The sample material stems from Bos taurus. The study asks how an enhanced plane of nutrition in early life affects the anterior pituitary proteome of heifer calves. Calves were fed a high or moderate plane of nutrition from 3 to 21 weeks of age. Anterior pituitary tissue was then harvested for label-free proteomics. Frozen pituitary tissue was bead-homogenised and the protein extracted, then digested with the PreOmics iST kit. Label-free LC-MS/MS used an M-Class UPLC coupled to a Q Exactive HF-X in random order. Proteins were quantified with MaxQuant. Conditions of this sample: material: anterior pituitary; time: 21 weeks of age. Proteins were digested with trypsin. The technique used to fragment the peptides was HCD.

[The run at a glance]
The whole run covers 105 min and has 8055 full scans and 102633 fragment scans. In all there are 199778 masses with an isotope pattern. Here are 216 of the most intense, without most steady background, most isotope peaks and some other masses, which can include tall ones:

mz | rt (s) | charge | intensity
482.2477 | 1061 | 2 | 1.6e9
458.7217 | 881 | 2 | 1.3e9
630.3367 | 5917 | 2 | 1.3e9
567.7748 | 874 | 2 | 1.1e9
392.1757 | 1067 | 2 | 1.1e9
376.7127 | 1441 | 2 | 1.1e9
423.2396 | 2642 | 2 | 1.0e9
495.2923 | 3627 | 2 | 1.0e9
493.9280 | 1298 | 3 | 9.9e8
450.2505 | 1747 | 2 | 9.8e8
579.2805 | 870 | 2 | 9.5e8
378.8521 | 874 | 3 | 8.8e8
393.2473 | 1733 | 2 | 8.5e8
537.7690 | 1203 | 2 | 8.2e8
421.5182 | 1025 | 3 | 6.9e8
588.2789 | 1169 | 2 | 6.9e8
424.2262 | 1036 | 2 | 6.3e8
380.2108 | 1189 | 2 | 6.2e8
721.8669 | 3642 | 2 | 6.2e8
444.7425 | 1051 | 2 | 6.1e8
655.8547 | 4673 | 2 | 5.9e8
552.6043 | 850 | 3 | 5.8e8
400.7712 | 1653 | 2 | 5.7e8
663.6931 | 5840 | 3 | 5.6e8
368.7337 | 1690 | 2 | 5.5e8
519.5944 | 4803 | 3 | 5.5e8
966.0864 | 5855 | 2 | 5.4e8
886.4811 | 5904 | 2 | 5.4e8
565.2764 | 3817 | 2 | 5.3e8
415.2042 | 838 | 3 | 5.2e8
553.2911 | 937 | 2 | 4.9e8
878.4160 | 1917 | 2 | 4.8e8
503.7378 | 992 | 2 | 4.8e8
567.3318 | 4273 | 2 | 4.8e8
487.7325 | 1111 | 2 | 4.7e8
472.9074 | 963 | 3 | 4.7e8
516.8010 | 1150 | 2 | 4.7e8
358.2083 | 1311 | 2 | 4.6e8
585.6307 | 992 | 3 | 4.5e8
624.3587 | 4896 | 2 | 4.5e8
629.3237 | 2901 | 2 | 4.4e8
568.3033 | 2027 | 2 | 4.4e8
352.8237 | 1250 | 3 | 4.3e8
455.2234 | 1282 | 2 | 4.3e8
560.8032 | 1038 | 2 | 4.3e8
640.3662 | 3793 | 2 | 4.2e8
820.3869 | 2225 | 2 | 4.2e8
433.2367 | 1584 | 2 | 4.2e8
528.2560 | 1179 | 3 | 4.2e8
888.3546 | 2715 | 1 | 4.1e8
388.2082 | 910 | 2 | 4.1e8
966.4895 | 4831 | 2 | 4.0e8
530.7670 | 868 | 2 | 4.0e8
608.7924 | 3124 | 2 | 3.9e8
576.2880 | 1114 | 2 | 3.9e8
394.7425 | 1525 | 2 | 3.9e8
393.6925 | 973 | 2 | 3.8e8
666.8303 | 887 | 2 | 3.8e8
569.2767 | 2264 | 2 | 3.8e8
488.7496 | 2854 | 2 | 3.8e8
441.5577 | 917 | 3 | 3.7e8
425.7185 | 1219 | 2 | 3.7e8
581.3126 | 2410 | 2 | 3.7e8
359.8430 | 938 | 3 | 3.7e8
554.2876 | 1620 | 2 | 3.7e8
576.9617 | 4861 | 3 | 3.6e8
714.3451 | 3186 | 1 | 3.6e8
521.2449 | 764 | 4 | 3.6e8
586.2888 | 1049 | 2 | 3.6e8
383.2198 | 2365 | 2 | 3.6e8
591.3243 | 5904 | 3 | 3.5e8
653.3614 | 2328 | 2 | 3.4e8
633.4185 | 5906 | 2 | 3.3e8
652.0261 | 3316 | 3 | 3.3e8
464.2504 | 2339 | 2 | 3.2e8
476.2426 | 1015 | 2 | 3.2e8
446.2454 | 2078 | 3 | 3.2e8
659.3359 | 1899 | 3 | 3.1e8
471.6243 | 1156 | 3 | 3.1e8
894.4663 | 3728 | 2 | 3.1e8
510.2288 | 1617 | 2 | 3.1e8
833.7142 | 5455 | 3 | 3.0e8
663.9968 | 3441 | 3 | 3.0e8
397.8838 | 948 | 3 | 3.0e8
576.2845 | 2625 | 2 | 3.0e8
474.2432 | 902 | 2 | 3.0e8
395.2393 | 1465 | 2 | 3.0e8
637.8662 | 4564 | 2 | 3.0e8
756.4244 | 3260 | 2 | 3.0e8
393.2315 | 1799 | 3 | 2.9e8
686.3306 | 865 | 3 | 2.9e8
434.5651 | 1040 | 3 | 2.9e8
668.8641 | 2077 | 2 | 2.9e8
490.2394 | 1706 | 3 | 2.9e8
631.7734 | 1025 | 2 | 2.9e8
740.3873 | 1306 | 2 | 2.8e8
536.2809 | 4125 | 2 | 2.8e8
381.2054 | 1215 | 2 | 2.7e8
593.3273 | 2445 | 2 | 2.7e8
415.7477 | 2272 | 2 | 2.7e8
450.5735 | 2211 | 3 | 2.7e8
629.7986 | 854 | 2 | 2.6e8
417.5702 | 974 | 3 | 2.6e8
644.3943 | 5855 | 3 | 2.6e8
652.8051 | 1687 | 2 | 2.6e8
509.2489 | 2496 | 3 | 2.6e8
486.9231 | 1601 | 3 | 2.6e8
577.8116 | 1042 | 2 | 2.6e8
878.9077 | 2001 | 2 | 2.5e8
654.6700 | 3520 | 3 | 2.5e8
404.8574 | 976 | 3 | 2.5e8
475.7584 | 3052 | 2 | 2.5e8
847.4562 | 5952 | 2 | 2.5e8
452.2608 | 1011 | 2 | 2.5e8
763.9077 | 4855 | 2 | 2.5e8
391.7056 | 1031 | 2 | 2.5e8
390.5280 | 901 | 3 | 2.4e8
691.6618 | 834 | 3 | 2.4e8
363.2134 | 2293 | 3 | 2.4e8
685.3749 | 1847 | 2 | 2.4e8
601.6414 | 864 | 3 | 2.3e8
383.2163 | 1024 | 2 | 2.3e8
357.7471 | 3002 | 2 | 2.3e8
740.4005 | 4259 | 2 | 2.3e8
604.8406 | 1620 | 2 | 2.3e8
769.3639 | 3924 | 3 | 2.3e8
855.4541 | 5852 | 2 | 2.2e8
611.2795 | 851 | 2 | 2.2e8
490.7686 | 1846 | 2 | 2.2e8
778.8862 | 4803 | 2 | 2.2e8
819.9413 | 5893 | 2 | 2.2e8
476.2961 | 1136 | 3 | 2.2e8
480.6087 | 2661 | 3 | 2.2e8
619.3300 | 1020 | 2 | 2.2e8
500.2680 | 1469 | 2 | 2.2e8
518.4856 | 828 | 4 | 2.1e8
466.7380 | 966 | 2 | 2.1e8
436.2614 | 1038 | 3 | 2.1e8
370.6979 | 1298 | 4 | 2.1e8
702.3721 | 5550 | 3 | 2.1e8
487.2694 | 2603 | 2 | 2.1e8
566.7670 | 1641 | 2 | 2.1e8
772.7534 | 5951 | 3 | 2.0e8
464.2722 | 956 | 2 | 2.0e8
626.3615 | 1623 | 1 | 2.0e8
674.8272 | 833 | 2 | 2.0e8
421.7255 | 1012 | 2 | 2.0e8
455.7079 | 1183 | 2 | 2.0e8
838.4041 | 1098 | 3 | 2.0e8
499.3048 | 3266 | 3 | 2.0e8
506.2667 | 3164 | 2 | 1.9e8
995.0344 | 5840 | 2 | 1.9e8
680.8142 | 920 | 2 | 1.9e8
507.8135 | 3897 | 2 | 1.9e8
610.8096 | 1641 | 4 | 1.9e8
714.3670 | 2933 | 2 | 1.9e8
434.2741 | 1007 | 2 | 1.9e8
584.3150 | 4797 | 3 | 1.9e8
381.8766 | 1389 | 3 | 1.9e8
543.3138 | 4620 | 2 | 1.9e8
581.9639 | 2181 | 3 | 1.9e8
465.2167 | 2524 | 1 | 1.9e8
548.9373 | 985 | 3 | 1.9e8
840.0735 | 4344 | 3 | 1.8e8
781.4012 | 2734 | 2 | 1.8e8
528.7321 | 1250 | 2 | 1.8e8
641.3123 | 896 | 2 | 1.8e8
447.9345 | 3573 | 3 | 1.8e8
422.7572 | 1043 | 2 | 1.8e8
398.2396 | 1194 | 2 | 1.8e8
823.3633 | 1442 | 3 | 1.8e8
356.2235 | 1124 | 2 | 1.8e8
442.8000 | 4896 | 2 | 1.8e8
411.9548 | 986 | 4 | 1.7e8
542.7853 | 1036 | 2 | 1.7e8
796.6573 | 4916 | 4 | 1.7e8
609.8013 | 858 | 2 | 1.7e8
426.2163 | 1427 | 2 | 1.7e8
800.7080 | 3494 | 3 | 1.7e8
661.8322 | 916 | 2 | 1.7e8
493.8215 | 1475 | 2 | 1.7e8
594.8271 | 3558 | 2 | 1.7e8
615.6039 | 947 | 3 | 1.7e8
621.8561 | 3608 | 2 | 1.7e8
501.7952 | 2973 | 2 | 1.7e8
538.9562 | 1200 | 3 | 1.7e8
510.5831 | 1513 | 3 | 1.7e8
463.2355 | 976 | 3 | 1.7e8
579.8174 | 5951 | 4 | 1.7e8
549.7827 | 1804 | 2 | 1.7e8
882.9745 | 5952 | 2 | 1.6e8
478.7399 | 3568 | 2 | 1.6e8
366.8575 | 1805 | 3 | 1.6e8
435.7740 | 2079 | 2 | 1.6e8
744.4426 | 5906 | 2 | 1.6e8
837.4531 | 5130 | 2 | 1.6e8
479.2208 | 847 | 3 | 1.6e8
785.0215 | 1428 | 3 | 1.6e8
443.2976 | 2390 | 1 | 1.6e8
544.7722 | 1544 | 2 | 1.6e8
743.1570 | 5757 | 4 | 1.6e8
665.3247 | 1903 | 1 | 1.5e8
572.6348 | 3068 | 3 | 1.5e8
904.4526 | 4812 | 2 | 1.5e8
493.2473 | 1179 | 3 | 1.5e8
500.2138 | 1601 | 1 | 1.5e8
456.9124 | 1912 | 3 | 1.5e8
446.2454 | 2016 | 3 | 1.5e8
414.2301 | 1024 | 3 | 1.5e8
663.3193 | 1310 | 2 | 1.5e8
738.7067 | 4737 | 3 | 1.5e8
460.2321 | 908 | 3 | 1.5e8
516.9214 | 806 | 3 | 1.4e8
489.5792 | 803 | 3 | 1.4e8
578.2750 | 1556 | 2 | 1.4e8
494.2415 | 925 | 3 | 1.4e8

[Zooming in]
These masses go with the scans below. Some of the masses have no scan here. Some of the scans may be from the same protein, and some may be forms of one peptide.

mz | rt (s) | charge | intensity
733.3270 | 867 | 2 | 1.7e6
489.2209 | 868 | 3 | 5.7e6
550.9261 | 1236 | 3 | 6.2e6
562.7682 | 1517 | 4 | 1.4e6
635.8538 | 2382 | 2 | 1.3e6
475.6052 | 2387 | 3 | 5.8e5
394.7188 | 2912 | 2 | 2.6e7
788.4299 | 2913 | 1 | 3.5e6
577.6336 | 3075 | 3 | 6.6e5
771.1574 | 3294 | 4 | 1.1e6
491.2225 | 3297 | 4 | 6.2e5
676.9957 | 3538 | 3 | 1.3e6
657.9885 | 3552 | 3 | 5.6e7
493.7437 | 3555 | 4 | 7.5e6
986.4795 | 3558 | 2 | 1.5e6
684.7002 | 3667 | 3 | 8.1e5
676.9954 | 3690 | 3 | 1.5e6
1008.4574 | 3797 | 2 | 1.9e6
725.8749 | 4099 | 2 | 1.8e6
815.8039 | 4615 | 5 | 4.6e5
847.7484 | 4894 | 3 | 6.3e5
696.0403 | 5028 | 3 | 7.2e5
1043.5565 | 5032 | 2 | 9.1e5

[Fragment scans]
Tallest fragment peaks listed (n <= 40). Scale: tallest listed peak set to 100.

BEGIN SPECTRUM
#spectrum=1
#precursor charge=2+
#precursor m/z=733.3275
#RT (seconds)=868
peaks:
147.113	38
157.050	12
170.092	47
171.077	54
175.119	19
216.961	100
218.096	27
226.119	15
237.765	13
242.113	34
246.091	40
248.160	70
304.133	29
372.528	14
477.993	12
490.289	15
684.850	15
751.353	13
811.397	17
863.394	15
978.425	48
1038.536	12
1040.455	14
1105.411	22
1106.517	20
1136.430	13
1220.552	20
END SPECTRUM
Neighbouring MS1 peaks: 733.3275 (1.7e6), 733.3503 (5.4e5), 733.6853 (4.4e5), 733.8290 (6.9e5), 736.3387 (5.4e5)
Ranked matches:
1) NMNKDDEEEITK (prob. 99%)
From: Tenascin (TNC, F1MRZ6)
Annotation:
- y1, 147.11
- a2, 218.10
- b2, 246.09
- y2, 248.16
- y4, 490.29
- y7, 863.39
- y8, 978.43
- b9, 1105.41
- y9, 1106.52
- y10, 1220.55

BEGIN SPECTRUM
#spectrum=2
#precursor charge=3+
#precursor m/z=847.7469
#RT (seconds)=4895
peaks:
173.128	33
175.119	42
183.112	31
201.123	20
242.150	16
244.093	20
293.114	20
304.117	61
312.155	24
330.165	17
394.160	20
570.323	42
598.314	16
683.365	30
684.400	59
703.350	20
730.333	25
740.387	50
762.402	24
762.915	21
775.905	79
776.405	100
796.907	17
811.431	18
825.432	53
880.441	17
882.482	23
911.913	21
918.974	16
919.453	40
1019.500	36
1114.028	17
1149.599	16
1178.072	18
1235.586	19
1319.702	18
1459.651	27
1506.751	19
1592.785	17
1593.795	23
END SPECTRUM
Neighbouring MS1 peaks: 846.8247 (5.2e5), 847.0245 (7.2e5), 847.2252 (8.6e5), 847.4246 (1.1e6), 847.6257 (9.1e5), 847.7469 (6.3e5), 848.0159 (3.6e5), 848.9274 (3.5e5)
Ranked matches:
1) VTEYLIVYTPTHEDGLEMQFR (prob. 90%)
From: Tenascin (TNC, F1MRZ6)
Annotation:
- a2, 173.13
- y1, 175.12
- b2-H2O, 183.11
- b2, 201.12
- b3-H2O, 312.16
- b3, 330.17
- internal-TEY, 394.16
- y12 2+, 730.33
- y7, 880.44
- y15 2+, 911.91
- y12, 1459.65

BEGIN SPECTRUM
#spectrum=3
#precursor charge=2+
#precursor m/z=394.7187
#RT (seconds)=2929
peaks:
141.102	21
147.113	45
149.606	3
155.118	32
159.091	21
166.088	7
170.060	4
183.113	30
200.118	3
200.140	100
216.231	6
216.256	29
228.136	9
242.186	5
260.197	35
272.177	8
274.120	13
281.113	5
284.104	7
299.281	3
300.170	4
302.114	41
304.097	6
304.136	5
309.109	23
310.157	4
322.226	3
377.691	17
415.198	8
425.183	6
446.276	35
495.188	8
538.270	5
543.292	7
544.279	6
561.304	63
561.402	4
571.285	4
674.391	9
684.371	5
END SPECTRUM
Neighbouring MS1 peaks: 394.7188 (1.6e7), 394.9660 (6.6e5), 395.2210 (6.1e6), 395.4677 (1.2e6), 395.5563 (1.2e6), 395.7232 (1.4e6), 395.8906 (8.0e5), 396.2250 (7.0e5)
Ranked matches:
1) GGLDWLK (prob. 99%)
From: Chloride voltage-gated channel Ka (CLCNKA, E1B792)
Annotation:
- y1, 147.11
- W immonium, 159.09
- a3, 200.14
- b3, 228.14
- y2-H2O, 242.19
- y2, 260.20
- internal-WL-CO, 272.18
- internal-DW-CO, 274.12
- internal-WL, 300.17
- internal-DW, 302.11
- internal-LDW, 415.20
- y3, 446.28
- y4-H2O, 543.29
- y4-NH3, 544.28
- y4, 561.30
- y5, 674.39

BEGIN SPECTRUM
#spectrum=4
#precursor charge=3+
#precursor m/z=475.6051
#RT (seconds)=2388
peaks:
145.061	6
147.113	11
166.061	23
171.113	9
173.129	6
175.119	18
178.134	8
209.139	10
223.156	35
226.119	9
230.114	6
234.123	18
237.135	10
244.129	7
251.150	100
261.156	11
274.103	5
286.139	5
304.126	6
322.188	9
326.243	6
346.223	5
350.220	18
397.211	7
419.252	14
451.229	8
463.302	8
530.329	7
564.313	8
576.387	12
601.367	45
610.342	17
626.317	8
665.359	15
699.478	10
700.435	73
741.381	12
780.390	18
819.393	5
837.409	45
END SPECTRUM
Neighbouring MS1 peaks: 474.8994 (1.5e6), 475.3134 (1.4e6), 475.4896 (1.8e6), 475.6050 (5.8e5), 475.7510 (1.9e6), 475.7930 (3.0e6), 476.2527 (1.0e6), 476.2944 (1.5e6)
Ranked matches:
1) HLVAQLAQEIFR (prob. 85%)
From: ADAMTS-like protein 1 (ADAMTSL1, A0A3Q1M0I4)
Annotation:
- y1, 175.12
- a2, 223.16
- b2, 251.15
- y2, 322.19
- b3, 350.22
- y4, 564.31
Likely co-fragmented peptide: IGDTIEFR/2 at m/z 475.75, with b2 171.11, b3 286.14, y3 451.23, y5 665.36, y6 780.39, y7 837.41

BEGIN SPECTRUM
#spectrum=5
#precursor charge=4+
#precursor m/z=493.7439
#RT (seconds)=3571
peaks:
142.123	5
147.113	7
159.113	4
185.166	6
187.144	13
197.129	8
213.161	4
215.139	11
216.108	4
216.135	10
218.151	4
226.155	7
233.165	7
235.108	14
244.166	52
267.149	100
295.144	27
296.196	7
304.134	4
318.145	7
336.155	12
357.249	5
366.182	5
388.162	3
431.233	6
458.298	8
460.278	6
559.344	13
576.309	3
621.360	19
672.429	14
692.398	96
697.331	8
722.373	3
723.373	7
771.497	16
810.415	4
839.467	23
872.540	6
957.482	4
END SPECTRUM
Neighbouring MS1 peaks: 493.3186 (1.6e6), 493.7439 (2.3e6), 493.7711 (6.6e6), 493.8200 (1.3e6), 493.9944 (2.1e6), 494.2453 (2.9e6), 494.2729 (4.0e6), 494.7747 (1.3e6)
Ranked matches:
1) TKPADEEMLFIYSHYK (prob. 90%)
From: Acyl-CoA-binding protein (DBI, P07107)
Annotation:
- y1, 147.11
- y5, 697.33
- y6, 810.42
- y7, 957.48

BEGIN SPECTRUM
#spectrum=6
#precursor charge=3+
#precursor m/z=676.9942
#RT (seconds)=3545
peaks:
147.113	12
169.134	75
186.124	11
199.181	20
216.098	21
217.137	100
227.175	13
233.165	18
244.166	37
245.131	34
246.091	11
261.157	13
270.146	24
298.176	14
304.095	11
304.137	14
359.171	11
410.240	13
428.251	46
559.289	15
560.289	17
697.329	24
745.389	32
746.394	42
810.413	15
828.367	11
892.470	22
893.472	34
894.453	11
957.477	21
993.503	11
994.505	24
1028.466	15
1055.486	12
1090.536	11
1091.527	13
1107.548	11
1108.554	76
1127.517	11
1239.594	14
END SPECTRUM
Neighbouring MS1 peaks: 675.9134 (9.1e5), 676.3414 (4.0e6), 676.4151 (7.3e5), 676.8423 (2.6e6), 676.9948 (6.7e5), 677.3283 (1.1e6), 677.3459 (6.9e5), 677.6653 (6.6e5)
Ranked matches:
1) (+57.02)-TKPADEEMLFIYSHYK (prob. 25%)
2) TK(+57.02)PADEEMLFIYSHYK (prob. 10%)
The peaks do not settle the modification site.
From: Acyl-CoA-binding protein (DBI, P07107), if the peptide is right
Annotation under the best match:
- y1, 147.11
- b2-NH3, 270.15
- y5, 697.33
- y6, 810.41
- b7, 828.37
- y7, 957.48

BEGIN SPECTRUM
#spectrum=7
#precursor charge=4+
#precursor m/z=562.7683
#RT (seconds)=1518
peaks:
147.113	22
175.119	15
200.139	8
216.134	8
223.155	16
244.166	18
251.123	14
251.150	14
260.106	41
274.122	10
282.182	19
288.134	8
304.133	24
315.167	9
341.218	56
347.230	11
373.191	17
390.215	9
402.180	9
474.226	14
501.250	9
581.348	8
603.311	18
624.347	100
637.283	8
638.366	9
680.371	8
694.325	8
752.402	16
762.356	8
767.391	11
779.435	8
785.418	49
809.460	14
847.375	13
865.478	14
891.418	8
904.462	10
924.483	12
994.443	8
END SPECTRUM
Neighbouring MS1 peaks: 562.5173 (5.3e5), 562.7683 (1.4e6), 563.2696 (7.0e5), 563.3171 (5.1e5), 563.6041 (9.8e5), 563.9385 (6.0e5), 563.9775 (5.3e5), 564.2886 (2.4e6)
Ranked matches:
1) SKEEYQQTWYHEGPHSLK as its M+1 isotope (prob. 99%)
From: U4/U6 small nuclear ribonucleoprotein Prp4 (PRPF4, Q3MHE2)
Annotation:
- y1, 147.11
- b2, 216.13
- y3, 347.23
- b4, 474.23
- y5, 581.35
- b5, 637.28
- y6, 638.37
- y7, 767.39
- y8, 904.46
- b8, 994.44

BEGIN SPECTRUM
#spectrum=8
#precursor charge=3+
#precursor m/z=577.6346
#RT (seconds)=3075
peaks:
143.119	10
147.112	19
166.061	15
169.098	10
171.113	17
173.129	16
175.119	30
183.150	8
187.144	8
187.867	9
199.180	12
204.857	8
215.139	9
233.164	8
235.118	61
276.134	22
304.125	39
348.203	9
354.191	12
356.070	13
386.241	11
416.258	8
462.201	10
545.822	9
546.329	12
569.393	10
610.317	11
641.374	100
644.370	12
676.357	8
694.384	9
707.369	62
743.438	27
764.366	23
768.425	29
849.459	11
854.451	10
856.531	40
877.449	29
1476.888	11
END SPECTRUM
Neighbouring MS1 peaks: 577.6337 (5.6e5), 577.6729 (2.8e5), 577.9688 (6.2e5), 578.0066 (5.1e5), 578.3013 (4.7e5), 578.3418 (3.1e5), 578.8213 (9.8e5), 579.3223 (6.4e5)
Ranked matches:
1) GEVHGQVGLFPSNYVK (prob. 90%)
From: Intersectin-1 (ITSN1, A0A3Q1LQU1)
Annotation:
- y1, 147.11
- y6 2+, 354.19
- y5, 610.32
- y6, 707.37
- b8, 764.37
- a9, 849.46
- b9, 877.45

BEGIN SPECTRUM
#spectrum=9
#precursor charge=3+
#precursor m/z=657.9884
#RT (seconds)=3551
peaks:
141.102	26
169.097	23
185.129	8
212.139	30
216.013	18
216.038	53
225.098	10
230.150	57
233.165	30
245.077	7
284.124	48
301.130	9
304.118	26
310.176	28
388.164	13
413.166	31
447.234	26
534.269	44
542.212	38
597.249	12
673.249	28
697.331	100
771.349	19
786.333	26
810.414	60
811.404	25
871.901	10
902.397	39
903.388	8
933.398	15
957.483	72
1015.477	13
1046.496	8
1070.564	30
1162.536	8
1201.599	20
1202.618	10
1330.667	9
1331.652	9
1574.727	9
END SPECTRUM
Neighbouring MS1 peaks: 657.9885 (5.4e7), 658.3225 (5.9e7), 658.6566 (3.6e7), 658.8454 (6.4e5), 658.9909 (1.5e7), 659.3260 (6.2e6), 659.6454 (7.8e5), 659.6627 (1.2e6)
Same neutral mass as scan 5, at another charge and at about the same time. Recurring here: scan 5's y5, y6 and y7.
Ranked matches:
1) TKPADEEMLFIYSHYK (prob. 99%)
From: Acyl-CoA-binding protein (DBI, P07107)
Annotation:
- internal-PA-CO, 141.10
- internal-PA, 169.10
- b2-H2O, 212.14
- internal-SH, 225.10
- b2, 230.15
- internal-DE, 245.08
- internal-PAD, 284.12
- internal-HY, 301.13
- y2, 310.18
- internal-YSH, 388.16
- internal-PADE, 413.17
- y3, 447.23
- y4, 534.27
- internal-PADEE, 542.21
- internal-PADEEM, 673.25
- y5, 697.33
- b7, 771.35
- y6, 810.41
- y14 2+, 871.90
- b8, 902.40
- y7, 957.48
- b9, 1015.48
- y8, 1070.56
- b10, 1162.54
- y9, 1201.60
- y10, 1330.67
- y12, 1574.73

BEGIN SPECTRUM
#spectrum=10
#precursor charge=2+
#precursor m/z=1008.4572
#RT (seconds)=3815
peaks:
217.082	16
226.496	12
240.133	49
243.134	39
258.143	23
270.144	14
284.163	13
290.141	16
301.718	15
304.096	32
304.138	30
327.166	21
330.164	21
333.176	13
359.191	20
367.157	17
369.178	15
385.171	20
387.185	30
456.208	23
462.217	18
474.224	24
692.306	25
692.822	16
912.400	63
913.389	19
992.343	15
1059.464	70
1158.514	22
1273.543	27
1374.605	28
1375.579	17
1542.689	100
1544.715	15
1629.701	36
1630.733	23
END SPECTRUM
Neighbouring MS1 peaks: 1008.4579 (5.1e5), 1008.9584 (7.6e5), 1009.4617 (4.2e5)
Ranked matches:
1) GSLESPATDVFGYTEEGEK (prob. 99%)
From: 26S proteasome non-ATPase regulatory subunit 12 (PSMD12, Q2KJ25)
Annotation:
- internal-ES, 217.08
- b3-H2O, 240.13
- internal-LE, 243.13
- b3, 258.14
- internal-PAT, 270.14
- internal-SLE, 330.16
- y3, 333.18
- a4, 359.19
- b4-H2O, 369.18
- internal-ESPA, 385.17
- b4, 387.19
- b5-H2O, 456.21
- y4, 462.22
- b5, 474.22
- y6, 692.31
- y8, 912.40
- y9, 1059.46
- y10, 1158.51
- y11, 1273.54
- y12, 1374.61
- y14, 1542.69
- y15, 1629.70

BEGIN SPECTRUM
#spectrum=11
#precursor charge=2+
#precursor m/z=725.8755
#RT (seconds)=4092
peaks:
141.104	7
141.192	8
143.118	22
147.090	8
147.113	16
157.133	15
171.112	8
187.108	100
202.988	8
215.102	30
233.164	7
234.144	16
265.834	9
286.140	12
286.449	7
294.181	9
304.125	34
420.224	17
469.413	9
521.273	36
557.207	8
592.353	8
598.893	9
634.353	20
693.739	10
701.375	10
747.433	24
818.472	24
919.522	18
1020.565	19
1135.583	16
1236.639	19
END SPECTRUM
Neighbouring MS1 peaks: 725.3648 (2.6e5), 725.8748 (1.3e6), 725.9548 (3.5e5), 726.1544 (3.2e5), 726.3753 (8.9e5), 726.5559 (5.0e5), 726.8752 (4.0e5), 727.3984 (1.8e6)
Ranked matches:
1) DVTDTTALITWSK (prob. 99%)
From: Tenascin (TNC, F1MRZ6)
Annotation:
- y1, 147.11
- a2, 187.11
- b2, 215.10
- y2, 234.14
- y3, 420.22
- y4, 521.27
- y5, 634.35
- y6, 747.43
- y7, 818.47
- y8, 919.52
- y9, 1020.57
- y10, 1135.58
- y11, 1236.64

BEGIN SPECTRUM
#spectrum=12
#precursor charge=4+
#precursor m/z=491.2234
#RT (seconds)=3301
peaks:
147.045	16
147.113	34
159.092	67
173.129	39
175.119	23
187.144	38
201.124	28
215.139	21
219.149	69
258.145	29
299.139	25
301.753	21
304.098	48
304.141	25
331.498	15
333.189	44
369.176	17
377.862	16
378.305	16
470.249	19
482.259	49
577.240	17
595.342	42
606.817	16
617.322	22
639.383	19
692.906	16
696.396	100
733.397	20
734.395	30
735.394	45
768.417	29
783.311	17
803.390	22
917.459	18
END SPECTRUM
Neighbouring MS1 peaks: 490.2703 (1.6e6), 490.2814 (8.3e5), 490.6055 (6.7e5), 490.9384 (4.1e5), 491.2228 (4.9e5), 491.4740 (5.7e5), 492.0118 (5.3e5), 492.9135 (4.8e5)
Ranked matches:
1) YGDNSHSQGVNWFHWK (prob. 90%)
From: Tenascin (TNC, F1MRZ6)
Annotation:
- y1, 147.11
- W immonium, 159.09
- y2, 333.19
- y3, 470.25
- y4, 617.32
- y5, 803.39
- y6, 917.46

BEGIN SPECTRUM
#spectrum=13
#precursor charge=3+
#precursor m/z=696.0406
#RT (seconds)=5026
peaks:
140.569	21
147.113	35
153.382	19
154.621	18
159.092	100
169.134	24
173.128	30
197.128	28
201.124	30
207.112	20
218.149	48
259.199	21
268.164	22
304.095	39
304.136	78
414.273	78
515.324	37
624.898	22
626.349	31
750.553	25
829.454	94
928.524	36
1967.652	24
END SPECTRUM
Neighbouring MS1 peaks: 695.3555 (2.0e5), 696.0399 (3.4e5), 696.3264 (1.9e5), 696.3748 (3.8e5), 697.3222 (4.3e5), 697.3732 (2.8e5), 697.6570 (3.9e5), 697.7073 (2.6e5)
Ranked matches:
1) ISDPTETSLTLVWQTPVAK (prob. 90%)
From: Tenascin (TNC, F1MRZ6)
Annotation:
- y1, 147.11
- W immonium, 159.09
- internal-PV-CO, 169.13
- a2, 173.13
- internal-PV, 197.13
- b2, 201.12
- y2, 218.15
- internal-PVA, 268.16
- y4, 414.27
- y5, 515.32
- y6-NH3, 626.35
- y7, 829.45
- y8, 928.52

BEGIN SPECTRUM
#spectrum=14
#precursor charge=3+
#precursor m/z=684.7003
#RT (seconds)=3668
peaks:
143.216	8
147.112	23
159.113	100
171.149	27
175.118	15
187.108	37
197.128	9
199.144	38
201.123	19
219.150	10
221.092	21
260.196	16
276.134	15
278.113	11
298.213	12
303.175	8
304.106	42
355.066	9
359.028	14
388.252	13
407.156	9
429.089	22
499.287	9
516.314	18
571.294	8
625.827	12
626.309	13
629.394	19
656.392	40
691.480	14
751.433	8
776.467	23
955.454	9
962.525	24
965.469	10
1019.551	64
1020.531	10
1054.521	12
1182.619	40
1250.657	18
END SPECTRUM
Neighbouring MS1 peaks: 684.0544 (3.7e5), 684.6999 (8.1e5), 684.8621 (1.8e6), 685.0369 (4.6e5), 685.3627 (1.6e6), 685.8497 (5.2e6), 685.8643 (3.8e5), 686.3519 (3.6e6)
Ranked matches:
1) VVVFQTQPVVESLGHEGAR (prob. 90%)
From: Transmembrane protein 59-like (TMEM59L, Q0VCT2)
Annotation:
- a2, 171.15
- y1, 175.12
- b2, 199.14
- y5-H2O 2+, 276.13
- b3, 298.21
- y3, 303.18
- y12 2+, 625.83
- y6, 626.31
- y9, 955.45
- y10, 1054.52
- y12, 1250.66
Likely co-fragmented peptide: SVYGGEFIQQLK/2 at m/z 684.86, with y1 147.11, b2 187.11, y2 260.20, y3 388.25, y4 516.31, y5 629.39, y6 776.47, y8 962.53, y9 1019.55, y10 1182.62

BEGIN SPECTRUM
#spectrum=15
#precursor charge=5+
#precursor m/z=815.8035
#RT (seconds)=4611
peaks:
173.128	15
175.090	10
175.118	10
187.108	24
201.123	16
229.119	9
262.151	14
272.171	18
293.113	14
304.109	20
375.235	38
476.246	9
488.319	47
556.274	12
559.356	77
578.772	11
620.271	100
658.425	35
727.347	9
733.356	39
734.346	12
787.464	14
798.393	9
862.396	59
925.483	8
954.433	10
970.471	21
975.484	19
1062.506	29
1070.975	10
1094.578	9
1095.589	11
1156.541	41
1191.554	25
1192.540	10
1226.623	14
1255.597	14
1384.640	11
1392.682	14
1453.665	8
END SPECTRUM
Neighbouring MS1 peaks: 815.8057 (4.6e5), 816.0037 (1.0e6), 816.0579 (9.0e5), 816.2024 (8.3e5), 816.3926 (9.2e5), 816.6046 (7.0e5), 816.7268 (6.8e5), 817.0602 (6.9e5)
Ranked matches:
1) DVPGDRTSIDLTHEENQYSIGNLKPDTEYEVALISR (prob. 90%)
From: Tenascin (TNC, F1MRZ6)
Annotation:
- y1, 175.12
- a2, 187.11
- y2, 262.15
- y3, 375.24
- y4, 488.32
- y5, 559.36
- y6, 658.43
- y7, 787.46
- b17 2+, 954.43
- b19-NH3 2+, 1070.98

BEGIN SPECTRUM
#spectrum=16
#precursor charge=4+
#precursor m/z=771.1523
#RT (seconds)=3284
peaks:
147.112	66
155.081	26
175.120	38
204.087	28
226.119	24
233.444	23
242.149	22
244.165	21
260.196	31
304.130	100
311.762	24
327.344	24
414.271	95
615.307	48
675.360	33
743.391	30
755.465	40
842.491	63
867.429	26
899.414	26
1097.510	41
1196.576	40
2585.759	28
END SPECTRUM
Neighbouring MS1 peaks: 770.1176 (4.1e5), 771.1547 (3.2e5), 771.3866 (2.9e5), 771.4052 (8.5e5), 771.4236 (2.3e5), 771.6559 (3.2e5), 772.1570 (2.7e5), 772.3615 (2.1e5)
Ranked matches:
1) IRETDQPQEVHSLTVPGSQHSVEIPGLK (prob. 90%)
From: Tenascin (TNC, F1MRZ6)
Annotation:
- y1, 147.11
- internal-PG, 155.08
- internal-QP, 226.12
- y2, 260.20
- y4, 414.27
- b5, 615.31
- y7, 755.47
- y8, 842.49
- b15 2+, 867.43
- b9, 1097.51
- b10, 1196.58

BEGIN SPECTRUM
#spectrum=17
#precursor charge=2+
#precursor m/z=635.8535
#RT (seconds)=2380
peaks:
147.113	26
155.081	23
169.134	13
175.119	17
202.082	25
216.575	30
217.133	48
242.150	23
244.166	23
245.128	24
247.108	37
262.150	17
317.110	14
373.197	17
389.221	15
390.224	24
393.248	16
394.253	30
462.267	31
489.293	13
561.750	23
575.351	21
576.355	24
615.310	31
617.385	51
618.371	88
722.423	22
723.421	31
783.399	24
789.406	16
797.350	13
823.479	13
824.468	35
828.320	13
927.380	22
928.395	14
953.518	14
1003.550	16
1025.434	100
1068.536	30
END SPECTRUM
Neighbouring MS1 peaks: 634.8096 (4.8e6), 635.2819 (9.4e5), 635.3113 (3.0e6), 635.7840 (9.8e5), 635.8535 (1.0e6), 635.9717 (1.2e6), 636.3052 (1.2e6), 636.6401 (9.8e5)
Ranked matches:
1) GPLTISAQENIK (prob. 90%)
From: Intersectin-1 (ITSN1, A0A3Q1LQU1)
Annotation:
- y1, 147.11
- b2, 155.08
- y7, 789.41
- y9, 1003.55
Likely co-fragmented peptide: SNDETFITVSR/2 at m/z 634.81, with y1 175.12, b2 202.08, y2 262.15, b3 317.11, y4 462.27, y5 575.35, y6 722.42

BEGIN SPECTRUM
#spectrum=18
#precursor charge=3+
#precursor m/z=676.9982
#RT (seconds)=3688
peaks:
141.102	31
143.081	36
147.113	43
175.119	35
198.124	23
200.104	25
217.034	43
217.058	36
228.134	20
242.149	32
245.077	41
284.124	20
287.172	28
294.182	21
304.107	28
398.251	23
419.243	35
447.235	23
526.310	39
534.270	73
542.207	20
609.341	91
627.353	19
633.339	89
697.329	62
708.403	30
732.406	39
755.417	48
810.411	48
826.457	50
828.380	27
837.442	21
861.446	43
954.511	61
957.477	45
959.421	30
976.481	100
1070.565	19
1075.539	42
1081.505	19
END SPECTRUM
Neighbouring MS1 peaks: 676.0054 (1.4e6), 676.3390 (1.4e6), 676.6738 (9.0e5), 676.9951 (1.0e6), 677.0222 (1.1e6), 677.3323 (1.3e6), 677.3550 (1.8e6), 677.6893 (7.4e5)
Ranked matches:
1) (+57.02)-TKPADEEMLFIYSHYK (prob. 45%)
2) TK(+57.02)PADEEMLFIYSHYK (prob. 25%)
The peaks do not settle the modification site.
From: Acyl-CoA-binding protein (DBI, P07107), if the peptide is right
Annotation under the best match:
- y1, 147.11
- b4 2+, 228.13
- internal-PAD, 284.12
- b2, 287.17
- y3, 447.24
- y4, 534.27
- internal-PADEE, 542.21
- y5, 697.33
- y6, 810.41
- b7, 828.38
- y7, 957.48
- b8, 959.42
- y8, 1070.57

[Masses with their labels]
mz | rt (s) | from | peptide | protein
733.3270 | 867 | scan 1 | NMNKDDEEEITK | TNC
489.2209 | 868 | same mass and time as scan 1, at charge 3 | NMNKDDEEEITK | TNC
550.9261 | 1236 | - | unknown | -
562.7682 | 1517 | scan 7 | SKEEYQQTWYHEGPHSLK as its M+1 isotope | PRPF4
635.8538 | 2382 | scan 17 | GPLTISAQENIK | ITSN1
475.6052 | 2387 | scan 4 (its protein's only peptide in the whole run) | HLVAQLAQEIFR | ADAMTSL1 (rests on one peptide)
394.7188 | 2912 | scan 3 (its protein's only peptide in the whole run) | GGLDWLK | CLCNKA (rests on one peptide)
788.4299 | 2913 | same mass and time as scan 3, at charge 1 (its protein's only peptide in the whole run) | GGLDWLK | CLCNKA (rests on one peptide)
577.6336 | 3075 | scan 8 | GEVHGQVGLFPSNYVK | ITSN1
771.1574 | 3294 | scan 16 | IRETDQPQEVHSLTVPGSQHSVEIPGLK | TNC
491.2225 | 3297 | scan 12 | YGDNSHSQGVNWFHWK | TNC
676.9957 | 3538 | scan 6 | (+57.02)-TKPADEEMLFIYSHYK (only a guess) | DBI, if the peptide is right
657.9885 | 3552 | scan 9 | TKPADEEMLFIYSHYK | DBI
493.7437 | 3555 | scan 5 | TKPADEEMLFIYSHYK | DBI
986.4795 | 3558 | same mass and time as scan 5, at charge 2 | TKPADEEMLFIYSHYK | DBI
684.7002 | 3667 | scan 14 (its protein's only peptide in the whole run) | VVVFQTQPVVESLGHEGAR | TMEM59L (rests on one peptide)
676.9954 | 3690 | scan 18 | (+57.02)-TKPADEEMLFIYSHYK (only a guess) | DBI, if the peptide is right
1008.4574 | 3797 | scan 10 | GSLESPATDVFGYTEEGEK | PSMD12
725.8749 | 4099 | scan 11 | DVTDTTALITWSK | TNC
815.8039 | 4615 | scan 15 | DVPGDRTSIDLTHEENQYSIGNLKPDTEYEVALISR | TNC
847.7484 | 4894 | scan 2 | VTEYLIVYTPTHEDGLEMQFR | TNC
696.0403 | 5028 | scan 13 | ISDPTETSLTLVWQTPVAK | TNC
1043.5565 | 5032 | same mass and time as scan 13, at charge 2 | ISDPTETSLTLVWQTPVAK | TNC

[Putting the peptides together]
- Scans 1, 2, 11, 12, 13, 15 and 16: 7 peptides of Tenascin (TNC, F1MRZ6). These scans cover residues 649-669, 748-759, 813-825, 841-876, 993-1011, 1290-1317 and 2341-2356 of its 2384 residues.
- Scans 8 and 17: 2 peptides of Intersectin-1 (ITSN1, A0A3Q1LQU1). These scans cover residues 730-741 and 1195-1210 of its 1721 residues.